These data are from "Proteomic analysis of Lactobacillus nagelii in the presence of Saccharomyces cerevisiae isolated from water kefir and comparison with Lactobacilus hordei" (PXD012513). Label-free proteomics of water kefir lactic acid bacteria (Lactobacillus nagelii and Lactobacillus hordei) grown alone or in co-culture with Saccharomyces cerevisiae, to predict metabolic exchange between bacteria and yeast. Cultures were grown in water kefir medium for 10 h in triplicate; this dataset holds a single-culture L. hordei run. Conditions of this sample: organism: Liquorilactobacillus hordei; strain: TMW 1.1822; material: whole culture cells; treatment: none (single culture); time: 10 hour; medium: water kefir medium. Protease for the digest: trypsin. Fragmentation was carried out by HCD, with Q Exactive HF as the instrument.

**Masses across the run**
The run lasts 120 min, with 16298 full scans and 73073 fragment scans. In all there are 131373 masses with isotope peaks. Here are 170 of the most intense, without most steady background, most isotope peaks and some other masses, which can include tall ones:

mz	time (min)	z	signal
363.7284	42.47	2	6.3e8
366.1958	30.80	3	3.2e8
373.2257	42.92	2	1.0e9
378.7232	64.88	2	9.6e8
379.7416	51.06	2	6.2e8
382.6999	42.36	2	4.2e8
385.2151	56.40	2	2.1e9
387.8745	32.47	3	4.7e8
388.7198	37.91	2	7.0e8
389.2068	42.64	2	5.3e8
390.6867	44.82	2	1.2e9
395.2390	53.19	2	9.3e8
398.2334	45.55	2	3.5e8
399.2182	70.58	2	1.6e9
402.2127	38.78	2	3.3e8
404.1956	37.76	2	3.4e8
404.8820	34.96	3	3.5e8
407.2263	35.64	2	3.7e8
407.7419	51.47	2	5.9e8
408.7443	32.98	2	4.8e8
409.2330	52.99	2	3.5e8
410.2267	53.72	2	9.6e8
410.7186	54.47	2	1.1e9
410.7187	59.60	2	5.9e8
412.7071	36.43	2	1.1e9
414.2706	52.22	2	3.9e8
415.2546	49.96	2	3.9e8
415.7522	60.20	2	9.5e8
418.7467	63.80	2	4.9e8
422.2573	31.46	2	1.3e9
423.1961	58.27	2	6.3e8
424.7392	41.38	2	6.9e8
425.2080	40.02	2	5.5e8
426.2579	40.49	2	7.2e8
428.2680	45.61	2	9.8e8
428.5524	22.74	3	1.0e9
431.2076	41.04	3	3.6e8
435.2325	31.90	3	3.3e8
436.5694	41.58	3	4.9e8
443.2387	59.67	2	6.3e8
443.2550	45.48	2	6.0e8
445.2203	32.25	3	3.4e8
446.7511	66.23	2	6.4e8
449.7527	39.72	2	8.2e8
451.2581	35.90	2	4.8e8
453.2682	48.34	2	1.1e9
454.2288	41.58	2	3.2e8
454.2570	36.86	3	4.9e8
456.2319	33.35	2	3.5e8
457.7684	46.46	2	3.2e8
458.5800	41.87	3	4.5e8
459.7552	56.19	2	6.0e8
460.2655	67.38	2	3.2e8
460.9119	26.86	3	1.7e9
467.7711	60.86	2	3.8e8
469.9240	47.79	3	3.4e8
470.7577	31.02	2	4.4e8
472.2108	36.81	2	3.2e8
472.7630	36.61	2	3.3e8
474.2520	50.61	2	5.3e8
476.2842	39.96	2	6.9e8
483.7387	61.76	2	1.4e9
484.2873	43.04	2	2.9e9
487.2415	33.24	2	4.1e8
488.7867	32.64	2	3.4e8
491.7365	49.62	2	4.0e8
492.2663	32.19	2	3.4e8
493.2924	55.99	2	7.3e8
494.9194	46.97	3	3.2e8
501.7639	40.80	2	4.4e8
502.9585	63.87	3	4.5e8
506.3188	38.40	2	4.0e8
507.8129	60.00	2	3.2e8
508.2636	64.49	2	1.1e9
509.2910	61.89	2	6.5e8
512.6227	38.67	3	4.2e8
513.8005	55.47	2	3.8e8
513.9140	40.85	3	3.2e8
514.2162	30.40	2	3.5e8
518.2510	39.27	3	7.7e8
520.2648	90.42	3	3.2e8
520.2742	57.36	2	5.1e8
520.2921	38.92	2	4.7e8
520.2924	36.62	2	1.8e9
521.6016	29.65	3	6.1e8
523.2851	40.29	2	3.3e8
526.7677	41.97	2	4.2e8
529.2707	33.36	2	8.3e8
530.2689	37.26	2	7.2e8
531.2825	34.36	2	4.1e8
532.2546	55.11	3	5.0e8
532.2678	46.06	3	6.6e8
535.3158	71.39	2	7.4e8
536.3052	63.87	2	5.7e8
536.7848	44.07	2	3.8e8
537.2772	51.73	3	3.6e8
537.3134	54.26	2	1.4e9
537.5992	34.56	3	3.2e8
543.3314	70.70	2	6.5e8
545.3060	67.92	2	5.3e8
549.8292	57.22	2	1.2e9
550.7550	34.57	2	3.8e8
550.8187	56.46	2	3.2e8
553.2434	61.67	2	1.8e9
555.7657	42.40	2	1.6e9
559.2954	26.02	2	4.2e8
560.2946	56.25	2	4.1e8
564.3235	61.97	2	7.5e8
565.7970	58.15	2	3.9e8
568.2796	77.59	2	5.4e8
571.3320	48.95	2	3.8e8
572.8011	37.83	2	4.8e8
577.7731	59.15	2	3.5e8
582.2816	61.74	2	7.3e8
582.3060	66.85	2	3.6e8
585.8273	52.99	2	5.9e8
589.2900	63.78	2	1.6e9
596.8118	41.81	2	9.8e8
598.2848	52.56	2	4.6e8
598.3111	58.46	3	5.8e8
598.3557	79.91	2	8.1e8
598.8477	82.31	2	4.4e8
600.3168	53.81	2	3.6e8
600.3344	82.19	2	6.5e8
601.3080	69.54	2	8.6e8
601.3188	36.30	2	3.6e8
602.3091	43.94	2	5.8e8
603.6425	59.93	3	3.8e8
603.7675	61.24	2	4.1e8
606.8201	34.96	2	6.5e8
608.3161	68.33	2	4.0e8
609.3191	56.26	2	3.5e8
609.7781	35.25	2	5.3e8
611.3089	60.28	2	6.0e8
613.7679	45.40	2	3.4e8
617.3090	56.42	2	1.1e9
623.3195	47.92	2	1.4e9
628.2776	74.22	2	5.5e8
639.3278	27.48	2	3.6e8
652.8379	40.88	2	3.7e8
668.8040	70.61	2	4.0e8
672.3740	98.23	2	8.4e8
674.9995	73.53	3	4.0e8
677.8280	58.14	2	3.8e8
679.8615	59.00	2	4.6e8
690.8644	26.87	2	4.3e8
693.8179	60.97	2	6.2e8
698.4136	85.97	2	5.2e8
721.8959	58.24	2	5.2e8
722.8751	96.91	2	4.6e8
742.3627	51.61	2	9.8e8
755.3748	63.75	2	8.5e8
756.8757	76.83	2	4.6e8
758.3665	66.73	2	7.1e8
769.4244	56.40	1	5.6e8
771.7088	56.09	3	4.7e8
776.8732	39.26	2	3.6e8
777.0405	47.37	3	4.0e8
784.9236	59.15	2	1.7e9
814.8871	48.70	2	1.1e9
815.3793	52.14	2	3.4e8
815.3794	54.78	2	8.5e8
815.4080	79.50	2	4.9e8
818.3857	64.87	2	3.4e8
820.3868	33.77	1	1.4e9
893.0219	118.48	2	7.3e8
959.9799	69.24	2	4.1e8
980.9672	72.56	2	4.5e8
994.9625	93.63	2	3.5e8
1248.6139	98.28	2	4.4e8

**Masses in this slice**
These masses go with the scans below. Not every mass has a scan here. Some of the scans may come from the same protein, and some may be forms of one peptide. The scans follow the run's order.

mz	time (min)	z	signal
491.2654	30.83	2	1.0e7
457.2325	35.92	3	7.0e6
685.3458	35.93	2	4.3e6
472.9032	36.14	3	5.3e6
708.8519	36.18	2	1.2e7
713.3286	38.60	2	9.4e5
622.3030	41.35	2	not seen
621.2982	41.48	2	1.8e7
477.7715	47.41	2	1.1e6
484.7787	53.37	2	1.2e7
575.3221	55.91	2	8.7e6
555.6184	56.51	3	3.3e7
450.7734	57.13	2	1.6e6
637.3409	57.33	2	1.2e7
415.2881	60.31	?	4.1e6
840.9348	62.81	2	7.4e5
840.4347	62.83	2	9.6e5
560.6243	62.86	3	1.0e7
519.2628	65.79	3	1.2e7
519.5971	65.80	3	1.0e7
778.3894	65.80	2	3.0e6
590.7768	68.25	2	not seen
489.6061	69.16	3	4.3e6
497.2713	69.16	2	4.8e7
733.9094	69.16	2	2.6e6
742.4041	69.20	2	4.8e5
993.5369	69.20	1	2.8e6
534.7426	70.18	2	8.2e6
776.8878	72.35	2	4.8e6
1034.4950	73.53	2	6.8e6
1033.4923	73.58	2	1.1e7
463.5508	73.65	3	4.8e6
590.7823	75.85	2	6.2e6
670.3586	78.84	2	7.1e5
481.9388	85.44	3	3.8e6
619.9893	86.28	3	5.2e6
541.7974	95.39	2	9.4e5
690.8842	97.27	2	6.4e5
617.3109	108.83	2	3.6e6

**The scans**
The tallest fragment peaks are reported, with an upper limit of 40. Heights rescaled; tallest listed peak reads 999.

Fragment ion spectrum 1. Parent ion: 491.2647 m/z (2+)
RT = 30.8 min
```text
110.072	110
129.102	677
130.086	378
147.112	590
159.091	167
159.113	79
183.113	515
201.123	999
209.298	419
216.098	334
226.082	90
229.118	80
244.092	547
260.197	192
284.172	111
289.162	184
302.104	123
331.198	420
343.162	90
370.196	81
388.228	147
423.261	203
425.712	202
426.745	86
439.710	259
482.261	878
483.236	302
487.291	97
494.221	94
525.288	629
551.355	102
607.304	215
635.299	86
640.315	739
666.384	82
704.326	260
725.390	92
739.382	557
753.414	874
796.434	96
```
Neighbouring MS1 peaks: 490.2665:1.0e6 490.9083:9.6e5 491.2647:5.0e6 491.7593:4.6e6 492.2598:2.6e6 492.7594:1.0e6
Peptide call: EVSDKYIK
Est. probability: 99%
Source protein: Cysteine--tRNA ligase (cysS, A0A3S6QMX7, Liquorilactobacillus hordei)
Assigned peaks:
129.102  y1-H2O+
130.086  y1-NH3+
147.112  y1+
201.123  a2+
229.118  b2+
260.197  y2+
423.261  y3+
426.745  y7++
482.261  precursor-H2O++
494.221  int SDKY
551.355  y4+
666.384  y5+
704.326  b6-H2O+
753.414  y6+
Further peaks fit a co-eluting peptide: WATHGVPSK, charge 2, m/z 491.76; its peaks: y3+ 331.198, y5+ 487.291, y7+ 725.390, y8+ 796.434

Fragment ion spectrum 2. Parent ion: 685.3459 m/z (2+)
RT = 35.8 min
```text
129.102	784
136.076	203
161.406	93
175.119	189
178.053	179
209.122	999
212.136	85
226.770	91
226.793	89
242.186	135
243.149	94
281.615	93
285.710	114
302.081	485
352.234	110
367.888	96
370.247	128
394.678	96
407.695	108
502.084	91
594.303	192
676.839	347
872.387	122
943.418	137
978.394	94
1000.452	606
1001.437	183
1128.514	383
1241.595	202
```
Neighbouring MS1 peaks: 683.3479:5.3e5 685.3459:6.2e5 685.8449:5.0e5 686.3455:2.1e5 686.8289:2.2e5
Peptide call: KLQGAYDNAAYR
Est. probability: 99%
Source protein: Cysteine--tRNA ligase (cysS, A0A3S6QMX7, Liquorilactobacillus hordei)
Assigned peaks:
136.076  immonium Y
175.119  y1+
242.186  b2+
352.234  b3-H2O+
370.247  b3+
594.303  y5+
676.839  precursor-NH3++
872.387  y7+
943.418  y8+
1000.452  y9+
1128.514  y10+
1241.595  y11+

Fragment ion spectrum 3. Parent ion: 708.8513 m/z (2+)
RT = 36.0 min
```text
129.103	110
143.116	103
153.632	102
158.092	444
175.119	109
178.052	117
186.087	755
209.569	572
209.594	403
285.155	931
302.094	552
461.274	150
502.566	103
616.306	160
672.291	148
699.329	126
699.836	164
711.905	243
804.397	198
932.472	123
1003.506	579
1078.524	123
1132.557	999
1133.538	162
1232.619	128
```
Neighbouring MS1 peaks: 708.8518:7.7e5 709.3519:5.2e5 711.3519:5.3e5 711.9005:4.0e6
Peptide call: NAVEAQIDDEGKK
Est. probability: 99%
Source protein: Cysteine--tRNA ligase (cysS, A0A3S6QMX7, Liquorilactobacillus hordei)
Assigned peaks:
129.103  y1-H2O+
158.092  a2+
186.087  b2+
285.155  b3+
461.274  y4+
616.306  y11++
699.836  precursor-H2O++
804.397  y7+
932.472  y8+
1003.506  y9+
1132.557  y10+

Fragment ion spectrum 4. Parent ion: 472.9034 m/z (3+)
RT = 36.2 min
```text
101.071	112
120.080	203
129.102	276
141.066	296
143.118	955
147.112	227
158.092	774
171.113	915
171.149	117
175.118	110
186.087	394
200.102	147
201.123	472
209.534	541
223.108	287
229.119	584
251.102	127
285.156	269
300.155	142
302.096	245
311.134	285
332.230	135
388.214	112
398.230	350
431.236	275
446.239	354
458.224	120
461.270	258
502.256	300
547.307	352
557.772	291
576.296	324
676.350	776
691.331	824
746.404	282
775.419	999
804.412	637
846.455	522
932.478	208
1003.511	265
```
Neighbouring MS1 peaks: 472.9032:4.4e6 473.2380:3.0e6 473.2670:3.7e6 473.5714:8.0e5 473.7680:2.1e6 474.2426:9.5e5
The same neutral mass as scan 3, in a different charge state and at about the same time. The peaks in common include scan 3's b2+, b3+, y4+, y7+, y8+ and y9+.
Peptide call: NAVEAQIDDEGKK
Est. probability: 99%
Source protein: Cysteine--tRNA ligase (cysS, A0A3S6QMX7, Liquorilactobacillus hordei)
Assigned peaks:
101.071  immonium Q
129.102  y1-H2O+
147.112  y1+
158.092  a2+
186.087  b2+
285.156  b3+
300.155  int AVE
302.096  int DEG
332.230  y3+
458.224  y8-NH3++
461.270  y4+
502.256  y9++
557.772  y10-H2O++
576.296  y5+
691.331  y6+
804.412  y7+
932.478  y8+
1003.511  y9+

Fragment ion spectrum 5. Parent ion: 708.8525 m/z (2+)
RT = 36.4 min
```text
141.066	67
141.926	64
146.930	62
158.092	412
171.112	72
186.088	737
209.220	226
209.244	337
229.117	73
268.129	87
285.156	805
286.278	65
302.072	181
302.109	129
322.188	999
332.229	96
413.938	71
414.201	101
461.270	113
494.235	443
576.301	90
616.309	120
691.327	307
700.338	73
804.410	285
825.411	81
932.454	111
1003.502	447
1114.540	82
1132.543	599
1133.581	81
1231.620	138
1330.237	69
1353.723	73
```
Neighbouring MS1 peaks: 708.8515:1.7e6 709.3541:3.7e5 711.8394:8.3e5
The same neutral mass as scan 4, at another charge and at about the same time. Recurring here: scan 4's b2+, b3+, y3+, y4+, y5+, y6+, y7+ and y9+.
Peptide call: NAVEAQIDDEGKK
Est. probability: 99%
Source protein: Cysteine--tRNA ligase (cysS, A0A3S6QMX7, Liquorilactobacillus hordei)
Assigned peaks:
158.092  a2+
171.112  int AV
186.088  b2+
229.117  int VE
268.129  b3-NH3+
285.156  b3+
332.229  y3+
414.201  b4+
461.270  y4+
576.301  y5+
616.309  y11++
691.327  y6+
700.338  precursor-NH3++
804.410  y7+
932.454  y8+
1003.502  y9+
1114.540  y10-H2O+
1132.543  y10+
1231.620  y11+

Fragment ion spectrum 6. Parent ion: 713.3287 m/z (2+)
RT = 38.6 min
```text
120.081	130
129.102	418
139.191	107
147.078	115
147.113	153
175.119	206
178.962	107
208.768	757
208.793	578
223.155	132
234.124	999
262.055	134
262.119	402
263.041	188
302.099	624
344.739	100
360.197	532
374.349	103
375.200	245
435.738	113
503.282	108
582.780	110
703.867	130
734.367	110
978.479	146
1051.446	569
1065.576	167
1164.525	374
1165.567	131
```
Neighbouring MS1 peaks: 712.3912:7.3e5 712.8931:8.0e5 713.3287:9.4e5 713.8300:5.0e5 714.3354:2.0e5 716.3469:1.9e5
Peptide call: NFLDSDSNEKEK
Est. probability: 75%
Source protein: Nuclease SbcCD subunit C (BSQ49_02270, A0A3Q8CCD0, Liquorilactobacillus hordei), if the peptide is right
Assigned peaks:
120.081  immonium F
129.102  y1-H2O+
147.113  y1+
234.124  a2+
262.119  b2+
375.200  b3+
582.780  y10++
734.367  y6+
1051.446  y9+
1164.525  y10+

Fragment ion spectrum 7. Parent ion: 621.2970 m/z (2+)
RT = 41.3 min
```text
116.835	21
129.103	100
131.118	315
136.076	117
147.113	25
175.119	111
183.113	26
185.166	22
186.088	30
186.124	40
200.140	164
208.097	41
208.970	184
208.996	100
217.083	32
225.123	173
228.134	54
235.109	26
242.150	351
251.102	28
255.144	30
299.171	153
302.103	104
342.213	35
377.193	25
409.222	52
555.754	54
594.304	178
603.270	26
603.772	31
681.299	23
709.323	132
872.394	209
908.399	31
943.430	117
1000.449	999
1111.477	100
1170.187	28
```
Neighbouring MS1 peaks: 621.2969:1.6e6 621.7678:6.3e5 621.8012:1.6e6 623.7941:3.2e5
Relative to scan 2, this peptide measures about 128.10 Da lighter. Recurring here: scan 2's y1+, y5+, y7+, y8+ and y9+. Shifted by that mass: scan 2's b3+ to 242.150 (b2+ here).
Peptide call: LQGAYDNAAYR
Est. probability: 99%
Source protein: Cysteine--tRNA ligase (cysS, A0A3S6QMX7, Liquorilactobacillus hordei)
Assigned peaks:
136.076  immonium Y
175.119  y1+
186.088  int QG
225.123  b2-NH3+
235.109  int AY
242.150  b2+
299.171  b3+
409.222  y3+
555.754  y10-H2O++
594.304  y5+
709.323  y6+
872.394  y7+
943.430  y8+
1000.449  y9+
1111.477  y10-NH3+

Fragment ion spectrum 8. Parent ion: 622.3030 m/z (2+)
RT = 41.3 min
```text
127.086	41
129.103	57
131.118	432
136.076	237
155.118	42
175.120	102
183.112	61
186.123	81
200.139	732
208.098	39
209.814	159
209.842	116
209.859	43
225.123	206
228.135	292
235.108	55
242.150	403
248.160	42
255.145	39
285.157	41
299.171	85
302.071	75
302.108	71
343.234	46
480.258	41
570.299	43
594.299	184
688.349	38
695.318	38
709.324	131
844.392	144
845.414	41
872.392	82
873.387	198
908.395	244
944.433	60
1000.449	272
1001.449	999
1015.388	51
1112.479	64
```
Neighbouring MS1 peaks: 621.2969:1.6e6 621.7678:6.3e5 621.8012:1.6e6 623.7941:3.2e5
Peptide call: LQGAYDNAAYR at M+2
Est. probability: 99%
Source protein: Cysteine--tRNA ligase (cysS, A0A3S6QMX7, Liquorilactobacillus hordei)
Assigned peaks:
136.076  immonium Y
175.120  y1+
225.123  b2-NH3+
242.150  b2+
299.171  b3+
480.258  y4+
594.299  y5+
709.324  y6+
872.392  y7+
873.387  y7+ 13C
1000.449  y9+
1001.449  y9+ 13C

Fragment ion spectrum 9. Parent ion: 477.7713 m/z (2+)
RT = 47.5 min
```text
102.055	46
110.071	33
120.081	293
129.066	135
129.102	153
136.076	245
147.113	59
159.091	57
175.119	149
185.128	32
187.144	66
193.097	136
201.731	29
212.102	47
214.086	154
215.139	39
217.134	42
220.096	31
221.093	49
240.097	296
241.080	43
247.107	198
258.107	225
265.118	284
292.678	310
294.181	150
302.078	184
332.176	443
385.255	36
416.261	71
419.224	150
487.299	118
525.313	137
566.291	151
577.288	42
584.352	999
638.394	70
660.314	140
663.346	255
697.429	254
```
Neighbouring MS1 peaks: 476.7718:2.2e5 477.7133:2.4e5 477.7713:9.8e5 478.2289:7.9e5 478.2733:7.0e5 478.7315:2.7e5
Peptide call: EQLPAQIR
Est. probability: 99%
Source protein: Nuclease SbcCD subunit C (BSQ49_02270, A0A3Q8CCD0, Liquorilactobacillus hordei)
Assigned peaks:
102.055  a1+
175.119  y1+
240.097  b2-H2O+
241.080  b2-NH3+
258.107  b2+
292.678  y5++
416.261  y3+
487.299  y4+
584.352  y5+
697.429  y6+

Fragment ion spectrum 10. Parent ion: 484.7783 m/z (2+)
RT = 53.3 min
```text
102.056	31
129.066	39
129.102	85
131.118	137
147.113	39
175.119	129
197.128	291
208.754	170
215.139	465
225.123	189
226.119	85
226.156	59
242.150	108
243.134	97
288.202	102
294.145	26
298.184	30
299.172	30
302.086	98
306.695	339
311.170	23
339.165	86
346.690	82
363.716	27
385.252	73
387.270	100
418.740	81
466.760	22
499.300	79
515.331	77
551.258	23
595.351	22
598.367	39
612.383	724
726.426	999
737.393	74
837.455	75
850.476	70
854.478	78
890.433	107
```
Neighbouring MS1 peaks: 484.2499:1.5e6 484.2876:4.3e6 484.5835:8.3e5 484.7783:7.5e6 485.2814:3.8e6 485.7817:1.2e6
Peptide call: EINPQVLR
Est. probability: 99%
Source protein: Cysteine--tRNA ligase (cysS, A0A3S6QMX7, Liquorilactobacillus hordei)
Assigned peaks:
102.056  a1+
175.119  y1+
215.139  a2+
225.123  b2-H2O+
226.119  int PQ
243.134  b2+
288.202  y2+
298.184  y5-NH3++
306.695  y5++
339.165  b3-H2O+
363.716  y6++
387.270  y3+
515.331  y4+
595.351  y5-NH3+
612.383  y5+
726.426  y6+

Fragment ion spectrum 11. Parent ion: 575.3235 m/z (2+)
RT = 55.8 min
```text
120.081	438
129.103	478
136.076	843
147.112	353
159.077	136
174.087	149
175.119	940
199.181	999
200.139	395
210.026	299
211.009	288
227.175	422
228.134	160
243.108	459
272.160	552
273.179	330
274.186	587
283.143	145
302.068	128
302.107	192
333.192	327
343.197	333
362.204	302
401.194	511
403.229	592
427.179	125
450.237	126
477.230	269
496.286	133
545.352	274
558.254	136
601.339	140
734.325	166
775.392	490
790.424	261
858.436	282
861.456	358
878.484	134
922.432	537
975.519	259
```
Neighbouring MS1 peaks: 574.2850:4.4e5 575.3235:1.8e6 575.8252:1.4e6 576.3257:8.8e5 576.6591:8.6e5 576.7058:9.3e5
Peptide call: SAIAFDTIRR
Est. probability: 99%
Source protein: Cysteine--tRNA ligase (cysS, A0A3S6QMX7, Liquorilactobacillus hordei)
Assigned peaks:
120.081  immonium F
159.077  b2+
175.119  y1+
272.160  b3+
343.197  b4+
496.286  y8++
545.352  y4+
790.424  y6-NH3+
861.456  y7-NH3+
878.484  y7+
975.519  b9+

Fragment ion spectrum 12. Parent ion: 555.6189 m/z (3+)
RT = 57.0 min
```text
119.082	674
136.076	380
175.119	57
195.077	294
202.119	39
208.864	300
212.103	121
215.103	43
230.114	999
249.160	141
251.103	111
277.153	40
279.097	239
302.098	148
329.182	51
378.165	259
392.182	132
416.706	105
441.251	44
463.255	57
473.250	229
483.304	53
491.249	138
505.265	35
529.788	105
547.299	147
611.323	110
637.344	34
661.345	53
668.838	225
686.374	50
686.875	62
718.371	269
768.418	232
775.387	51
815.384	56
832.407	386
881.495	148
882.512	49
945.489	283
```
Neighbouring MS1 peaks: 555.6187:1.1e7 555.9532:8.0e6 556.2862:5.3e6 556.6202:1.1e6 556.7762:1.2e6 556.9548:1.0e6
Peptide call: LYDLTNIEELQWK
Est. probability: 35%
Source protein: Exoribonuclease II, mitochondrial (DSS1, P39112, Saccharomyces cerevisiae), if the peptide is right
Assigned peaks:
136.076  immonium Y
249.160  a2+
277.153  b2+
392.182  b3+
416.706  y6++
473.250  y7++
505.265  b4+
637.344  y10++
815.384  y6-NH3+
832.407  y6+
945.489  y7+

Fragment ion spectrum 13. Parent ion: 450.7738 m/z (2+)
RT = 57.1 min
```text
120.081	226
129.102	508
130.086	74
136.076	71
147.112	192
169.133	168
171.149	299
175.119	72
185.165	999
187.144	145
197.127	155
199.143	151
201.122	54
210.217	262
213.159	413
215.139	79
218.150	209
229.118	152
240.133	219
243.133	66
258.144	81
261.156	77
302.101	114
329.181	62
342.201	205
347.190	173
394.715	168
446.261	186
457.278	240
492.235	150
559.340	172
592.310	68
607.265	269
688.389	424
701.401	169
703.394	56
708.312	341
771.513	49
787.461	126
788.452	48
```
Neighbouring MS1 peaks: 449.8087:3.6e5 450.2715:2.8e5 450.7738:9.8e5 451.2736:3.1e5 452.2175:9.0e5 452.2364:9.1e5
Peptide call: LVEIAIDK
Est. probability: 99%
Source protein: N-alpha-acetyltransferase 30 (MAK3, Q03503, Saccharomyces cerevisiae)
Assigned peaks:
129.102  y1-H2O+
130.086  y1-NH3+
147.112  y1+
185.165  a2+
213.159  b2+
342.201  b3+
446.261  y4+
559.340  y5+
688.389  y6+
787.461  y7+

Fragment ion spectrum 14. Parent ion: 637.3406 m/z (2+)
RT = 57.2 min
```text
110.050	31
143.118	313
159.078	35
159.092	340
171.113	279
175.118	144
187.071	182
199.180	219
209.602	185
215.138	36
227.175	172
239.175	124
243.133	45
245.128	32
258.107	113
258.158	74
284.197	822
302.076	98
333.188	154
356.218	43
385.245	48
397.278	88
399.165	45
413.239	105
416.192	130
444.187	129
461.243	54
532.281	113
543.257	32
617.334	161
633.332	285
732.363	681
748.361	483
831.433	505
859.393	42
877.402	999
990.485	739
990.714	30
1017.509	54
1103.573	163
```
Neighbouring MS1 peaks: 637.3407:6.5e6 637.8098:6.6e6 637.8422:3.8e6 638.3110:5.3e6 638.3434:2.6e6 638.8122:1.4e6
Peptide call: GIILEDTAQGTR
Est. probability: 99%
Source protein: Cysteine--tRNA ligase (cysS, A0A3S6QMX7, Liquorilactobacillus hordei)
Assigned peaks:
143.118  a2+
159.078  int GT
171.113  b2+
175.118  y1+
199.180  int II-CO
215.138  int LE-CO
227.175  int II
243.133  int LE
258.158  y2-H2O+
284.197  b3+
333.188  y3+
356.218  int ILE
397.278  b4+
461.243  y4+
532.281  y5+
633.332  y6+
748.361  y7+
859.393  y8-H2O+
877.402  y8+
990.485  y9+
1103.573  y10+

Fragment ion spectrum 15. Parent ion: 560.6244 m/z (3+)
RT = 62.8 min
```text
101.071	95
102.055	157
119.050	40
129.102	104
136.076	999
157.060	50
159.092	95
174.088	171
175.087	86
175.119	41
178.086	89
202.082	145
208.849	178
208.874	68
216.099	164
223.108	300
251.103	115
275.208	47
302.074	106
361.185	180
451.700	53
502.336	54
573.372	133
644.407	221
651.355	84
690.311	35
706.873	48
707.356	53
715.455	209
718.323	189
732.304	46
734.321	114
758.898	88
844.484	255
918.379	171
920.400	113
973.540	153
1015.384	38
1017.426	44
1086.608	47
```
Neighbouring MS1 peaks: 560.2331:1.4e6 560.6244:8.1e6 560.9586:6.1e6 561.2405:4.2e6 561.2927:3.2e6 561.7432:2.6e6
Peptide call: YSQTNLEEAAANLKK
Est. probability: 99%
Source protein: Cysteine--tRNA ligase (cysS, A0A3S6QMX7, Liquorilactobacillus hordei)
Assigned peaks:
101.071  immonium Q
102.055  immonium E
129.102  y1-H2O+
136.076  immonium Y
216.099  int SQ
223.108  a2+
251.103  b2+
275.208  y2+
502.336  y4+
573.372  y5+
644.407  y6+
651.355  y12++
690.311  b6-NH3+
706.873  y13-NH3++
715.455  y7+
758.898  y14++
844.484  y8+
973.540  y9+
1086.608  y10+

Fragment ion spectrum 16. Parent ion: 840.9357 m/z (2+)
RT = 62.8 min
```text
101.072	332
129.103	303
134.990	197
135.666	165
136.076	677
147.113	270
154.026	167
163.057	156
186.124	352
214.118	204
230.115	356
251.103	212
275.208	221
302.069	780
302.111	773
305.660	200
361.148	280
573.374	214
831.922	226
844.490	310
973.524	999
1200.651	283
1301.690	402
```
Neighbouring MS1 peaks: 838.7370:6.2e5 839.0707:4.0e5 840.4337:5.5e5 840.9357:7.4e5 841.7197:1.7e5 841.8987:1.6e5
Peptide call: YSQTNLEEAAANLKK at M+1
Est. probability: 99%
Source protein: Cysteine--tRNA ligase (cysS, A0A3S6QMX7, Liquorilactobacillus hordei)
Assigned peaks:
101.072  immonium Q
129.103  y1-H2O+
136.076  immonium Y
147.113  y1+
214.118  int AAA
230.115  int QT
251.103  b2+
275.208  y2+
361.148  b3-H2O+
573.374  y5+
831.922  precursor-NH3++
844.490  y8+
973.524  y9+
1200.651  y11+
1301.690  y12+

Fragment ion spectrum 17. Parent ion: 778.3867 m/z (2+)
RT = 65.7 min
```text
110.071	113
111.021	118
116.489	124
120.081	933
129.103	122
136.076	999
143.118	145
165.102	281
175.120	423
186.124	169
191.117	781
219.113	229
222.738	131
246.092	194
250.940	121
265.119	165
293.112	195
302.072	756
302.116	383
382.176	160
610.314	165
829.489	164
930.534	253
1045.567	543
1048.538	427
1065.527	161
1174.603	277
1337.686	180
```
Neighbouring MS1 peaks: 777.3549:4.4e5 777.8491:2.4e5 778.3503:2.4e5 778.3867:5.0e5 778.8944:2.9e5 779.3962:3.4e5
Peptide call: AFYEDTDALNIKR
Est. probability: 90%
Source protein: Cysteine--tRNA ligase (cysS, A0A3S6QMX7, Liquorilactobacillus hordei)
Assigned peaks:
120.081  immonium F
136.076  immonium Y
175.120  y1+
191.117  a2+
219.113  b2+
265.119  int YE-CO
293.112  int YE
382.176  b3+
829.489  y7+
930.534  y8+
1045.567  y9+
1174.603  y10+
1337.686  y11+

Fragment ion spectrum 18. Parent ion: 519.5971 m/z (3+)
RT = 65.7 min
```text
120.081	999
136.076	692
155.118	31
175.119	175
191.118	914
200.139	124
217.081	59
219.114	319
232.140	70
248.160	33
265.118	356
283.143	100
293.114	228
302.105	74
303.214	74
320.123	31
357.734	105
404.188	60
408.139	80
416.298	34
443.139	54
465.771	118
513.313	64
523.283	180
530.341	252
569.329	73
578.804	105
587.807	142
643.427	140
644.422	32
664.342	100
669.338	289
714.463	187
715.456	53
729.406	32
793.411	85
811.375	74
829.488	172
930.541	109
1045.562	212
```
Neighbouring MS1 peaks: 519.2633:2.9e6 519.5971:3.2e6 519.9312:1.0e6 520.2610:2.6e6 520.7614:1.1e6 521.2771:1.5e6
Peptide call: AFYEDTDALNIKR at M+1
Est. probability: 99%
Source protein: Cysteine--tRNA ligase (cysS, A0A3S6QMX7, Liquorilactobacillus hordei)
Assigned peaks:
120.081  immonium F
136.076  immonium Y
175.119  y1+
191.118  a2+
200.139  y3-NH3++
217.081  int DT
219.114  b2+
265.118  int YE-CO
293.114  int YE
303.214  y2+
357.734  y6++
408.139  int YED
416.298  y3+
465.771  y8++
513.313  y4-NH3+
523.283  y9++
530.341  y4+
578.804  y10-H2O++
587.807  y10++
643.427  y5+
669.338  y11++
714.463  y6+
829.488  y7+
930.541  y8+
1045.562  y9+

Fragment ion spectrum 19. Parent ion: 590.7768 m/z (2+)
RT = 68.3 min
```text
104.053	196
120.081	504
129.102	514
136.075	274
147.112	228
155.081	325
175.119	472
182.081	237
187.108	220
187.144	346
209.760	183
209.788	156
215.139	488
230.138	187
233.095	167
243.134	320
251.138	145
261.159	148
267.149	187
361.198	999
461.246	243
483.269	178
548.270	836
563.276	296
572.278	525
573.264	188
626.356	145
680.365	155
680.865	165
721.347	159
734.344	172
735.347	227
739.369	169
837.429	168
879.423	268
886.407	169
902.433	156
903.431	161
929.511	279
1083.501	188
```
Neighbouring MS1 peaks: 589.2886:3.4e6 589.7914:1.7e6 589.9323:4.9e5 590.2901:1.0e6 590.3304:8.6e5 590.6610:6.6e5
Peptide call: FFM[+15.9949]ATTQYR
Est. probability: 60%
Source protein: Cysteine--tRNA ligase (cysS, A0A3S6QMX7, Liquorilactobacillus hordei), if the peptide is right
Assigned peaks:
104.053  immonium M
120.081  immonium F
136.075  immonium Y
175.119  y1+
267.149  a2+
739.369  y6+
886.407  y7+

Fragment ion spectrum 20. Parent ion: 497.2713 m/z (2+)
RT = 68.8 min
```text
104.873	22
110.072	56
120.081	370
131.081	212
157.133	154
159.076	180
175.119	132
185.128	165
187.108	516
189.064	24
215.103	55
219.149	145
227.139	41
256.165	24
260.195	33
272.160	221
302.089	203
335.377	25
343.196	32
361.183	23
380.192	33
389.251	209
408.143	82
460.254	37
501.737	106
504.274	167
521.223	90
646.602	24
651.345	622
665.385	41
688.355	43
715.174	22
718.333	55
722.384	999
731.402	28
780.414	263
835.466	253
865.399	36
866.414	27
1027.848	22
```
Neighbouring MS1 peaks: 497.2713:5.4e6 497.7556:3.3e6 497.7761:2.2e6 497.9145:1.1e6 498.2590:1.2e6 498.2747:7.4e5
Relative to scan 11, the neutral mass is about 156.10 Da lighter. The peaks in common include scan 11's b2+, b3+, b4+ and y1+. Shifted by that mass: scan 11's y4+ to 389.251 (y3+ here), y7+ to 722.384 (y6+ here).
Peptide call: SAIAFDTIR
Est. probability: 99%
Source protein: Cysteine--tRNA ligase (cysS, A0A3S6QMX7, Liquorilactobacillus hordei)
Assigned peaks:
120.081  immonium F
131.081  a2+
157.133  int AI-CO
159.076  b2+
175.119  y1+
185.128  int AI
256.165  int AIA
272.160  b3+
343.196  b4+
389.251  y3+
504.274  y4+
651.345  y5+
722.384  y6+
835.466  y7+

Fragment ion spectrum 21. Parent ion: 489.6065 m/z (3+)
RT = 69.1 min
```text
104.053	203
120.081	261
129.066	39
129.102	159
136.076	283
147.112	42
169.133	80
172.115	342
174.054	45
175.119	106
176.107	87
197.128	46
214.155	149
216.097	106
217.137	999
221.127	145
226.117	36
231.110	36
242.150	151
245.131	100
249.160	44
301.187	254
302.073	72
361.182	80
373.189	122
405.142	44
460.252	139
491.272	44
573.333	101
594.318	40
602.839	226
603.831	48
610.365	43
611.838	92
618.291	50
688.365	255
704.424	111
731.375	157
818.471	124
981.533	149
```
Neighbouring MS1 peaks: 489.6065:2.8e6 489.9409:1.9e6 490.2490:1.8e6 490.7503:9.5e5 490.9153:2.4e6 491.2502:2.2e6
Peptide call: MIQLYNTLTNKK
Est. probability: 99%
Source protein: Cysteine--tRNA ligase (cysS, A0A3S6QMX7, Liquorilactobacillus hordei)
Assigned peaks:
104.053  immonium M
129.102  y1-H2O+
136.076  immonium Y
147.112  y1+
214.155  int IQ-CO
216.097  int NT
217.137  a2+
242.150  int IQ
245.131  b2+
373.189  b3+
491.272  y8++
602.839  y10-H2O++
611.838  y10++
704.424  y6+
818.471  y7+
981.533  y8+

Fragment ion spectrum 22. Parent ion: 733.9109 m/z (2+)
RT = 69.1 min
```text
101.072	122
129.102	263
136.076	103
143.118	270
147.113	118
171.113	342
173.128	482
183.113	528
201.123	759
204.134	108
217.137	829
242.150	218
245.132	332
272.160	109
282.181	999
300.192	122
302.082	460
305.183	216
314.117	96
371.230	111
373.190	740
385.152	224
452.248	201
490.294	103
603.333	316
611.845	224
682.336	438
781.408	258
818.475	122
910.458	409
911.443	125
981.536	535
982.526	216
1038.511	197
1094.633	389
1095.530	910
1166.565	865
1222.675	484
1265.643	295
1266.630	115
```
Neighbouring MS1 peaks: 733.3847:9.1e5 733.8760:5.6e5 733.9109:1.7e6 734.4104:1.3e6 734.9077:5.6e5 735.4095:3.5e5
Same neutral mass as scan 21, at another charge and at about the same time. Recurring here: that scan's b2+, b3+, y1+, y7+, y8+ and y10++.
Peptide call: MIQLYNTLTNKK
Est. probability: 90%
Source protein: Cysteine--tRNA ligase (cysS, A0A3S6QMX7, Liquorilactobacillus hordei)
Assigned peaks:
101.072  immonium Q
129.102  y1-H2O+
136.076  immonium Y
147.113  y1+
217.137  a2+
245.132  b2+
373.190  b3+
490.294  y4+
603.333  y10-NH3++
611.845  y10++
818.475  y7+
981.536  y8+
1094.633  y9+
1222.675  y10+
Further peaks fit a co-eluting peptide: VTVAGQEVTEFTGK, charge 2, m/z 733.38; its peaks: b2+ 201.123, y2+ 204.134, b3+ 300.192, y3+ 305.183, b4+ 371.230, y4+ 452.248, y7+ 781.408, y8+ 910.458, y9+ 1038.511, y10+ 1095.530, y11+ 1166.565, y12+ 1265.643

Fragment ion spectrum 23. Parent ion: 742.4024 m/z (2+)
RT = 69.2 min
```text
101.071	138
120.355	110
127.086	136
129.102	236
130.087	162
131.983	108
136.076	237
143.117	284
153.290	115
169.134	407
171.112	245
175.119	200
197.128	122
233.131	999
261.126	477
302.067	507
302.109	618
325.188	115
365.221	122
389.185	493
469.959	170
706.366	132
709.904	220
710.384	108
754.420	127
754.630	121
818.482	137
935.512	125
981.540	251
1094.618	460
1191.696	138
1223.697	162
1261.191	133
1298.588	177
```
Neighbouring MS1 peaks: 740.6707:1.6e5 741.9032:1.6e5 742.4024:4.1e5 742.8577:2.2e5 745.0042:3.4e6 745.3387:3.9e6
Peptide call: M[+15.9949]IQLYNTLTNKK at M+1
Est. probability: 85%
Source protein: Cysteine--tRNA ligase (cysS, A0A3S6QMX7, Liquorilactobacillus hordei)
Assigned peaks:
101.071  immonium Q
129.102  y1-H2O+
130.087  y1-NH3+
136.076  immonium Y
197.128  b2-CH4SO+
233.131  a2+
261.126  b2+
325.188  b3-CH4SO+
389.185  b3+
709.904  precursor-CH4SO++
981.540  y8+
1094.618  y9+

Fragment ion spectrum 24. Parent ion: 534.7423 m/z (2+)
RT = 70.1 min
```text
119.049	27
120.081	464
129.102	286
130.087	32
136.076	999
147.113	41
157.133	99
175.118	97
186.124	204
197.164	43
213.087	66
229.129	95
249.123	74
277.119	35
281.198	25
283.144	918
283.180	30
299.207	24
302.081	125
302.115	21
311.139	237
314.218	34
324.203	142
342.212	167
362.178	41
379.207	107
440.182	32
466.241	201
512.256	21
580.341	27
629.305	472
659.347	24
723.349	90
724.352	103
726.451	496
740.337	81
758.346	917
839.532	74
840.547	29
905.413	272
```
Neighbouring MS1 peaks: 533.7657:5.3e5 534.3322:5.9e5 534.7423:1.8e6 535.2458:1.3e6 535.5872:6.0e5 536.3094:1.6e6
Peptide call: YFEYSGFR
Est. probability: 99%
Source protein: Cysteine--tRNA ligase (cysS, A0A3S6QMX7, Liquorilactobacillus hordei)
Assigned peaks:
120.081  immonium F
136.076  immonium Y
175.118  y1+
249.123  int FE-CO
277.119  int FE
283.144  a2+
311.139  b2+
362.178  y3-NH3+
379.207  y3+
440.182  b3+
466.241  y4+
629.305  y5+
740.337  y6-H2O+
758.346  y6+
905.413  y7+

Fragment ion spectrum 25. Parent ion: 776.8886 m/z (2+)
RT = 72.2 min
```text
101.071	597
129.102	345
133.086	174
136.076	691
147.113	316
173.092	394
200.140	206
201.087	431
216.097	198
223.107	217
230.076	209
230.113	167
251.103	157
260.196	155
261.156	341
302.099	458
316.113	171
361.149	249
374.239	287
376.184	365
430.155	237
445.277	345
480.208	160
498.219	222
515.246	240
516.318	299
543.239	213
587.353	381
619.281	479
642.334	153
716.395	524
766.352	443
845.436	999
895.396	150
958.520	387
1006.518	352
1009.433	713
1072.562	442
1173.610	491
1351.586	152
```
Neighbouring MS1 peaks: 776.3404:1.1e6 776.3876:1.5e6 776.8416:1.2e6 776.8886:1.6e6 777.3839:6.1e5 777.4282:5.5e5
Peptide call: YSQTNLEEAAANLK at M+1
Est. probability: 99%
Source protein: Cysteine--tRNA ligase (cysS, A0A3S6QMX7, Liquorilactobacillus hordei)
Assigned peaks:
101.071  immonium Q
129.102  y1-H2O+
136.076  immonium Y
147.113  y1+
173.092  int EA-CO
201.087  int EA
216.097  int SQ
223.107  a2+
230.113  int QT
251.103  b2+
260.196  y2+
361.149  b3-H2O+
374.239  y3+
445.277  y4+
480.208  b4+
516.318  y5+
587.353  y6+
642.334  y12-H2O++
716.395  y7+
845.436  y8+
958.520  y9+
1072.562  y10+
1173.610  y11+

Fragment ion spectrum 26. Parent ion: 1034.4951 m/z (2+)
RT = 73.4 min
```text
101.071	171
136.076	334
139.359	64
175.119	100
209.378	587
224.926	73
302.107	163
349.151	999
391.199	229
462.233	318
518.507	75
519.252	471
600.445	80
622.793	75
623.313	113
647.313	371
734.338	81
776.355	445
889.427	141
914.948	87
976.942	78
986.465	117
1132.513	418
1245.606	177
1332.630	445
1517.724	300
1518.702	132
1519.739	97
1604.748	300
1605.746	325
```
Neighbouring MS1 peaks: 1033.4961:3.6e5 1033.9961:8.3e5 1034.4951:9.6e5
Peptide call: YGQLSGQSINELEQGASER at M+2
Est. probability: 99%
Source protein: Cysteine--tRNA ligase (cysS, A0A3S6QMX7, Liquorilactobacillus hordei)
Assigned peaks:
101.071  immonium Q
136.076  immonium Y
175.119  y1+
349.151  b3+
391.199  y3+
462.233  b4+
519.252  y5+
623.313  y11++
647.313  y6+
734.338  b7+
776.355  y7+
889.427  y8+
914.948  y17-NH3++
1132.513  y10+
1245.606  y11+
1332.630  y12+
1517.724  y14+
1604.748  b15+
1605.746  b15+ 13C

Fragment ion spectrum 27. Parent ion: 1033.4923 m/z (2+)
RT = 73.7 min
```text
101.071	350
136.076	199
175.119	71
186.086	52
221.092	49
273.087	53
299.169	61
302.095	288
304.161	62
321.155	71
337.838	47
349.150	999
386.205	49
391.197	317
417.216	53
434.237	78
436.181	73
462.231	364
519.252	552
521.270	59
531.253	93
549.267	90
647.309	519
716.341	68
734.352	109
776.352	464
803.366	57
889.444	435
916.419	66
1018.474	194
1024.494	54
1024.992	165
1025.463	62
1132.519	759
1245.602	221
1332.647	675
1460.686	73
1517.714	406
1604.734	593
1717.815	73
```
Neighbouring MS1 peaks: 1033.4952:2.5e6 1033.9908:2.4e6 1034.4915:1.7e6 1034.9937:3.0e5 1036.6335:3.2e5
Peptide call: YGQLSGQSINELEQGASER
Est. probability: 99%
Source protein: Cysteine--tRNA ligase (cysS, A0A3S6QMX7, Liquorilactobacillus hordei)
Assigned peaks:
101.071  immonium Q
136.076  immonium Y
175.119  y1+
186.086  int GQ
221.092  b2+
299.169  int GQL
304.161  y2+
321.155  a3+
349.150  b3+
386.205  int GQLS
391.197  y3+
434.237  a4+
462.231  b4+
519.252  y5+
521.270  a5+
531.253  b5-H2O+
549.267  b5+
647.309  y6+
716.341  b7-H2O+
734.352  b7+
776.352  y7+
803.366  b8-H2O+
889.444  y8+
1018.474  y9+
1024.494  precursor-H2O++
1024.992  precursor-NH3++
1132.519  y10+
1245.602  y11+
1332.647  y12+
1460.686  y13+
1517.714  y14+
1604.734  b15+
1717.815  y16+

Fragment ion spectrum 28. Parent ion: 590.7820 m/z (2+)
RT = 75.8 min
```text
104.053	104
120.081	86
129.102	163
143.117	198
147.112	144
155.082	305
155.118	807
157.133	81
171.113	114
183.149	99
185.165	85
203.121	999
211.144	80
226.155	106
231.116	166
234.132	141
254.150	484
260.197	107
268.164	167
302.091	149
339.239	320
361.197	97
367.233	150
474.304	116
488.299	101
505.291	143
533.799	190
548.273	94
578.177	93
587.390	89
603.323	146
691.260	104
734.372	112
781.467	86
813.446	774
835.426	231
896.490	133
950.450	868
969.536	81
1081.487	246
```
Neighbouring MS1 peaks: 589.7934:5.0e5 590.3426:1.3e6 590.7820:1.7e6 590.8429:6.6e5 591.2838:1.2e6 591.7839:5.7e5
Peptide call: VMDTMDDIIK
Est. probability: 99%
Source protein: Cysteine--tRNA ligase (cysS, A0A3S6QMX7, Liquorilactobacillus hordei)
Assigned peaks:
104.053  immonium M
129.102  y1-H2O+
147.112  y1+
203.121  a2+
231.116  b2+
260.197  y2+
488.299  y4+
603.323  y5+
734.372  y6+
835.426  y7+
950.450  y8+
1081.487  y9+

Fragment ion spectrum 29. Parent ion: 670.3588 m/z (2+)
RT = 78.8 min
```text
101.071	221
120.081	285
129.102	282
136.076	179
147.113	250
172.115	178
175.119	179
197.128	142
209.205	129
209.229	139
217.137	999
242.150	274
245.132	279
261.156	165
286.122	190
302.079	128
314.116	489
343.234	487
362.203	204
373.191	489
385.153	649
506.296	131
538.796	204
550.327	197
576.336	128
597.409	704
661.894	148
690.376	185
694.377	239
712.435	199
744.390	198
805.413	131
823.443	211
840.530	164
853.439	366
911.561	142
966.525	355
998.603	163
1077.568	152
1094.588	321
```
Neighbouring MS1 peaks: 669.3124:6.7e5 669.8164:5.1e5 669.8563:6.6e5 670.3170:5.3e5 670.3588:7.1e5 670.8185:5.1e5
Peptide call: MIQLYNTLTNK at M+1
Est. probability: 99%
Source protein: Cysteine--tRNA ligase (cysS, A0A3S6QMX7, Liquorilactobacillus hordei)
Assigned peaks:
101.071  immonium Q
129.102  y1-H2O+
136.076  immonium Y
147.113  y1+
217.137  a2+
242.150  int IQ
245.132  b2+
261.156  y2+
362.203  y3+
373.191  b3+
538.796  y9-H2O++
576.336  y5+
690.376  y6+
853.439  y7+
966.525  y8+
1094.588  y9+

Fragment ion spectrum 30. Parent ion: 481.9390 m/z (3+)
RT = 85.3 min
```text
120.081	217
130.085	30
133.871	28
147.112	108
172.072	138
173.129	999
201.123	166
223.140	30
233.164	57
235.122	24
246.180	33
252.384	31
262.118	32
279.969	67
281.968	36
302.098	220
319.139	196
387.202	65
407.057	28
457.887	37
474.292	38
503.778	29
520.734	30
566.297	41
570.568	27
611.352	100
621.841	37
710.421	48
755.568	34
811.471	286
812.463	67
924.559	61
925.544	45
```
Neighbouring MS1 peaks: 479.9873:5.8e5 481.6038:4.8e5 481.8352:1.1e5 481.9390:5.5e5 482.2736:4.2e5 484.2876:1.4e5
Peptide call: SLGNFITVHDIVK at M+1
Est. probability: 99%
Source protein: Cysteine--tRNA ligase (cysS, A0A3S6QMX7, Liquorilactobacillus hordei)
Assigned peaks:
120.081  immonium F
130.085  y1-NH3+
147.112  y1+
172.072  int GN
173.129  a2+
201.123  b2+
246.180  y2+
262.118  int NF
319.139  int GNF
474.292  y4+
611.352  y5+
621.841  y11++
710.421  y6+
811.471  y7+
924.559  y8+

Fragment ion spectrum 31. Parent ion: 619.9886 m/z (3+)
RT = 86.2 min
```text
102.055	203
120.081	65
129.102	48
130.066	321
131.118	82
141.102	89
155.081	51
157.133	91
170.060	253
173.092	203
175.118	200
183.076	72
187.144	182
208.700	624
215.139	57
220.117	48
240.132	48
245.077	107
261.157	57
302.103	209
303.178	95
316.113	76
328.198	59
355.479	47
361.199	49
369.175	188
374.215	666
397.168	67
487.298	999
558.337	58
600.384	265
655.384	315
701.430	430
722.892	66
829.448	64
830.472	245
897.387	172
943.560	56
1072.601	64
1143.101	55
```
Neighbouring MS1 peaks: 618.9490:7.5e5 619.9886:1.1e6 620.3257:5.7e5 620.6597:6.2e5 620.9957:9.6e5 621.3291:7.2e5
Peptide call: EADVNEKEIETLIAQR
Est. probability: 99%
Source protein: Cysteine--tRNA ligase (cysS, A0A3S6QMX7, Liquorilactobacillus hordei)
Assigned peaks:
102.055  a1+
173.092  a2+
175.118  y1+
183.076  b2-H2O+
187.144  int TL-CO
215.139  int TL
303.178  y2+
316.113  b3+
374.215  y3+
397.168  b4-H2O+
487.298  y4+
600.384  y5+
701.430  y6+
829.448  y14++
830.472  y7+
897.387  b8-H2O+
943.560  y8+
1072.601  y9+

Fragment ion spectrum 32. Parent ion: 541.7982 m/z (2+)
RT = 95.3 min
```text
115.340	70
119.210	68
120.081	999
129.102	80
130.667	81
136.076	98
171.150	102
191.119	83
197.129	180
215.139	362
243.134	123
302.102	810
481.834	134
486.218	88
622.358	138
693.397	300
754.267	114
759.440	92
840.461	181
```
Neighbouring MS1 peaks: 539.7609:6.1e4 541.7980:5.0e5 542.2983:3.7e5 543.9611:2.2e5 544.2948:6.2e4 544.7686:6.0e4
Peptide call: ELFATNLFK
Est. probability: 85%
Source protein: Nuclease SbcCD subunit C (BSQ49_02270, A0A3Q8CCD0, Liquorilactobacillus hordei)
Assigned peaks:
120.081  immonium F
129.102  y1-H2O+
215.139  a2+
243.134  b2+
622.358  y5+
693.397  y6+
840.461  y7+

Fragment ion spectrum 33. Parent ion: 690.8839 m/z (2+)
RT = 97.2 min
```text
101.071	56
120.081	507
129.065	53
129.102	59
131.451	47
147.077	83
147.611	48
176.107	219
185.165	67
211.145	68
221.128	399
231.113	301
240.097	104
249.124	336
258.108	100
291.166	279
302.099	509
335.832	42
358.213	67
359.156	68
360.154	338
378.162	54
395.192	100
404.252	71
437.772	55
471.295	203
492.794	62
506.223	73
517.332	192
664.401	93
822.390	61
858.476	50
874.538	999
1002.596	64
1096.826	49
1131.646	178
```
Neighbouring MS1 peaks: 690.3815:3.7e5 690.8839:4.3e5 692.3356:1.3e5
Peptide call: FTEQPLFLISGK at M+1
Est. probability: 99%
Source protein: Nuclease SbcCD subunit C (BSQ49_02270, A0A3Q8CCD0, Liquorilactobacillus hordei)
Assigned peaks:
101.071  immonium Q
120.081  immonium F
129.102  y1-H2O+
211.145  int PL
221.128  a2+
231.113  b2-H2O+
240.097  int EQ-H2O
249.124  b2+
258.108  int EQ
291.166  y3+
358.213  int PLF
359.156  int TEQ
360.154  b3-H2O+
378.162  b3+
404.252  y4+
437.772  y8++
471.295  int PLFL
492.794  y9-H2O++
506.223  b4+
517.332  y5+
664.401  y6+
874.538  y8+
1002.596  y9+
1131.646  y10+

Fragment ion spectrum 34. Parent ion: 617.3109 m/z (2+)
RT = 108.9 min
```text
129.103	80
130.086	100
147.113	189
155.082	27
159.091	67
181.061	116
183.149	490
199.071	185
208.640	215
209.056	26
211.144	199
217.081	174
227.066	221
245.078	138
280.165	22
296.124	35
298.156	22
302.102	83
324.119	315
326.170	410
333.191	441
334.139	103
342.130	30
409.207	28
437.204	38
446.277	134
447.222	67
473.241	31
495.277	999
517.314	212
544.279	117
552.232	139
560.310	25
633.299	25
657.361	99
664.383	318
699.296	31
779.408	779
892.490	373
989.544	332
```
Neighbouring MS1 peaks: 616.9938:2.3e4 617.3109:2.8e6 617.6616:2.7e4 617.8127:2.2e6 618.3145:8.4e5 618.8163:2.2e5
Peptide call: EDPLDFALWK
Est. probability: 99%
Source protein: Cysteine--tRNA ligase (cysS, A0A3S6QMX7, Liquorilactobacillus hordei)
Assigned peaks:
129.103  y1-H2O+
130.086  y1-NH3+
147.113  y1+
159.091  immonium W
183.149  int PL-CO
211.144  int PL
217.081  a2+
227.066  b2-H2O+
245.078  b2+
324.119  b3-H2O+
326.170  int DPL
333.191  y2+
334.139  int DFA
342.130  b3+
437.204  b4-H2O+
446.277  y3+
447.222  int LDFA
473.241  int PLDF
495.277  y8++
517.314  y4+
544.279  y9-NH3++
552.232  b5-H2O+
657.361  int PLDFAL
664.383  y5+
699.296  b6-H2O+
779.408  y6+
892.490  y7+
989.544  y8+

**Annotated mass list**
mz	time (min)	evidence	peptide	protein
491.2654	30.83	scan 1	EVSDKYIK	cysS
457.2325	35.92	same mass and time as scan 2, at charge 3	KLQGAYDNAAYR	cysS
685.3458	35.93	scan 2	KLQGAYDNAAYR	cysS
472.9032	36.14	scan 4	NAVEAQIDDEGKK	cysS
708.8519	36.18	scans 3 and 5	NAVEAQIDDEGKK	cysS
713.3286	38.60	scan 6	NFLDSDSNEKEK (uncertain)	Nuclease SbcCD subunit C (A0A3Q8CCD0), if the peptide is right
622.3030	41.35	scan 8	LQGAYDNAAYR at M+2	cysS
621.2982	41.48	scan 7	LQGAYDNAAYR	cysS
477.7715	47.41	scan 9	EQLPAQIR	Nuclease SbcCD subunit C (A0A3Q8CCD0)
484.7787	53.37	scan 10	EINPQVLR	cysS
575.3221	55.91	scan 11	SAIAFDTIRR	cysS
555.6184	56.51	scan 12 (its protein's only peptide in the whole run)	LYDLTNIEELQWK (only a guess)	DSS1, if the peptide is right (rests on one peptide)
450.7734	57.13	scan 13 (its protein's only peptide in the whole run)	LVEIAIDK	MAK3 (rests on one peptide)
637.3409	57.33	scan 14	GIILEDTAQGTR	cysS
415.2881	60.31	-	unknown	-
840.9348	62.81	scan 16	YSQTNLEEAAANLKK at M+1	cysS
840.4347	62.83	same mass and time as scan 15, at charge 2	YSQTNLEEAAANLKK	cysS
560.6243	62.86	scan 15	YSQTNLEEAAANLKK	cysS
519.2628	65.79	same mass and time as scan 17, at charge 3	AFYEDTDALNIKR	cysS
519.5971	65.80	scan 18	AFYEDTDALNIKR at M+1	cysS
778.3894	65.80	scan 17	AFYEDTDALNIKR	cysS
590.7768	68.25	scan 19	FFM[+15.9949]ATTQYR (uncertain)	cysS, if the peptide is right
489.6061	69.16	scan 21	MIQLYNTLTNKK	cysS
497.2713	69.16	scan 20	SAIAFDTIR	cysS
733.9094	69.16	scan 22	MIQLYNTLTNKK	cysS
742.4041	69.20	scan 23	M[+15.9949]IQLYNTLTNKK at M+1	cysS
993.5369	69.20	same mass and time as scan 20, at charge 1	SAIAFDTIR	cysS
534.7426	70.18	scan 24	YFEYSGFR	cysS
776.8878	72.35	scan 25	YSQTNLEEAAANLK at M+1	cysS
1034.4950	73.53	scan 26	YGQLSGQSINELEQGASER at M+2	cysS
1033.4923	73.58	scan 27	YGQLSGQSINELEQGASER	cysS
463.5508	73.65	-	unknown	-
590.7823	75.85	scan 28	VMDTMDDIIK	cysS
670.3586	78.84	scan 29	MIQLYNTLTNK at M+1	cysS
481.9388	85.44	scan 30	SLGNFITVHDIVK at M+1	cysS
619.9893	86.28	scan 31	EADVNEKEIETLIAQR	cysS
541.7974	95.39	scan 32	ELFATNLFK	Nuclease SbcCD subunit C (A0A3Q8CCD0)
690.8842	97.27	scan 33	FTEQPLFLISGK at M+1	Nuclease SbcCD subunit C (A0A3Q8CCD0)
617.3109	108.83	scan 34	EDPLDFALWK	cysS

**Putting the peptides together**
- Scans 1, 2, 3, 4, 5, 7, 8, 10, 11, 14, 15, 16, 17, 18, 20, 21, 22, 23, 24, 25, 26, 27, 28, 29, 30, 31 and 34: 19 peptides of Cysteine--tRNA ligase (cysS, A0A3S6QMX7, Liquorilactobacillus hordei). These scans cover residues 1-12, 43-60, 87-107, 114-123, 151-169, 179-188, 275-295, 309-334, 337-349, 419-434 and 457-468 of its 473 residues. Scan 19 may belong here too.
- Scans 9, 32 and 33: 3 peptides of Nuclease SbcCD subunit C (BSQ49_02270, A0A3Q8CCD0, Liquorilactobacillus hordei). These scans cover residues 24-35, 177-185 and 1010-1017 of its 1040 residues. Scan 6 may belong here too.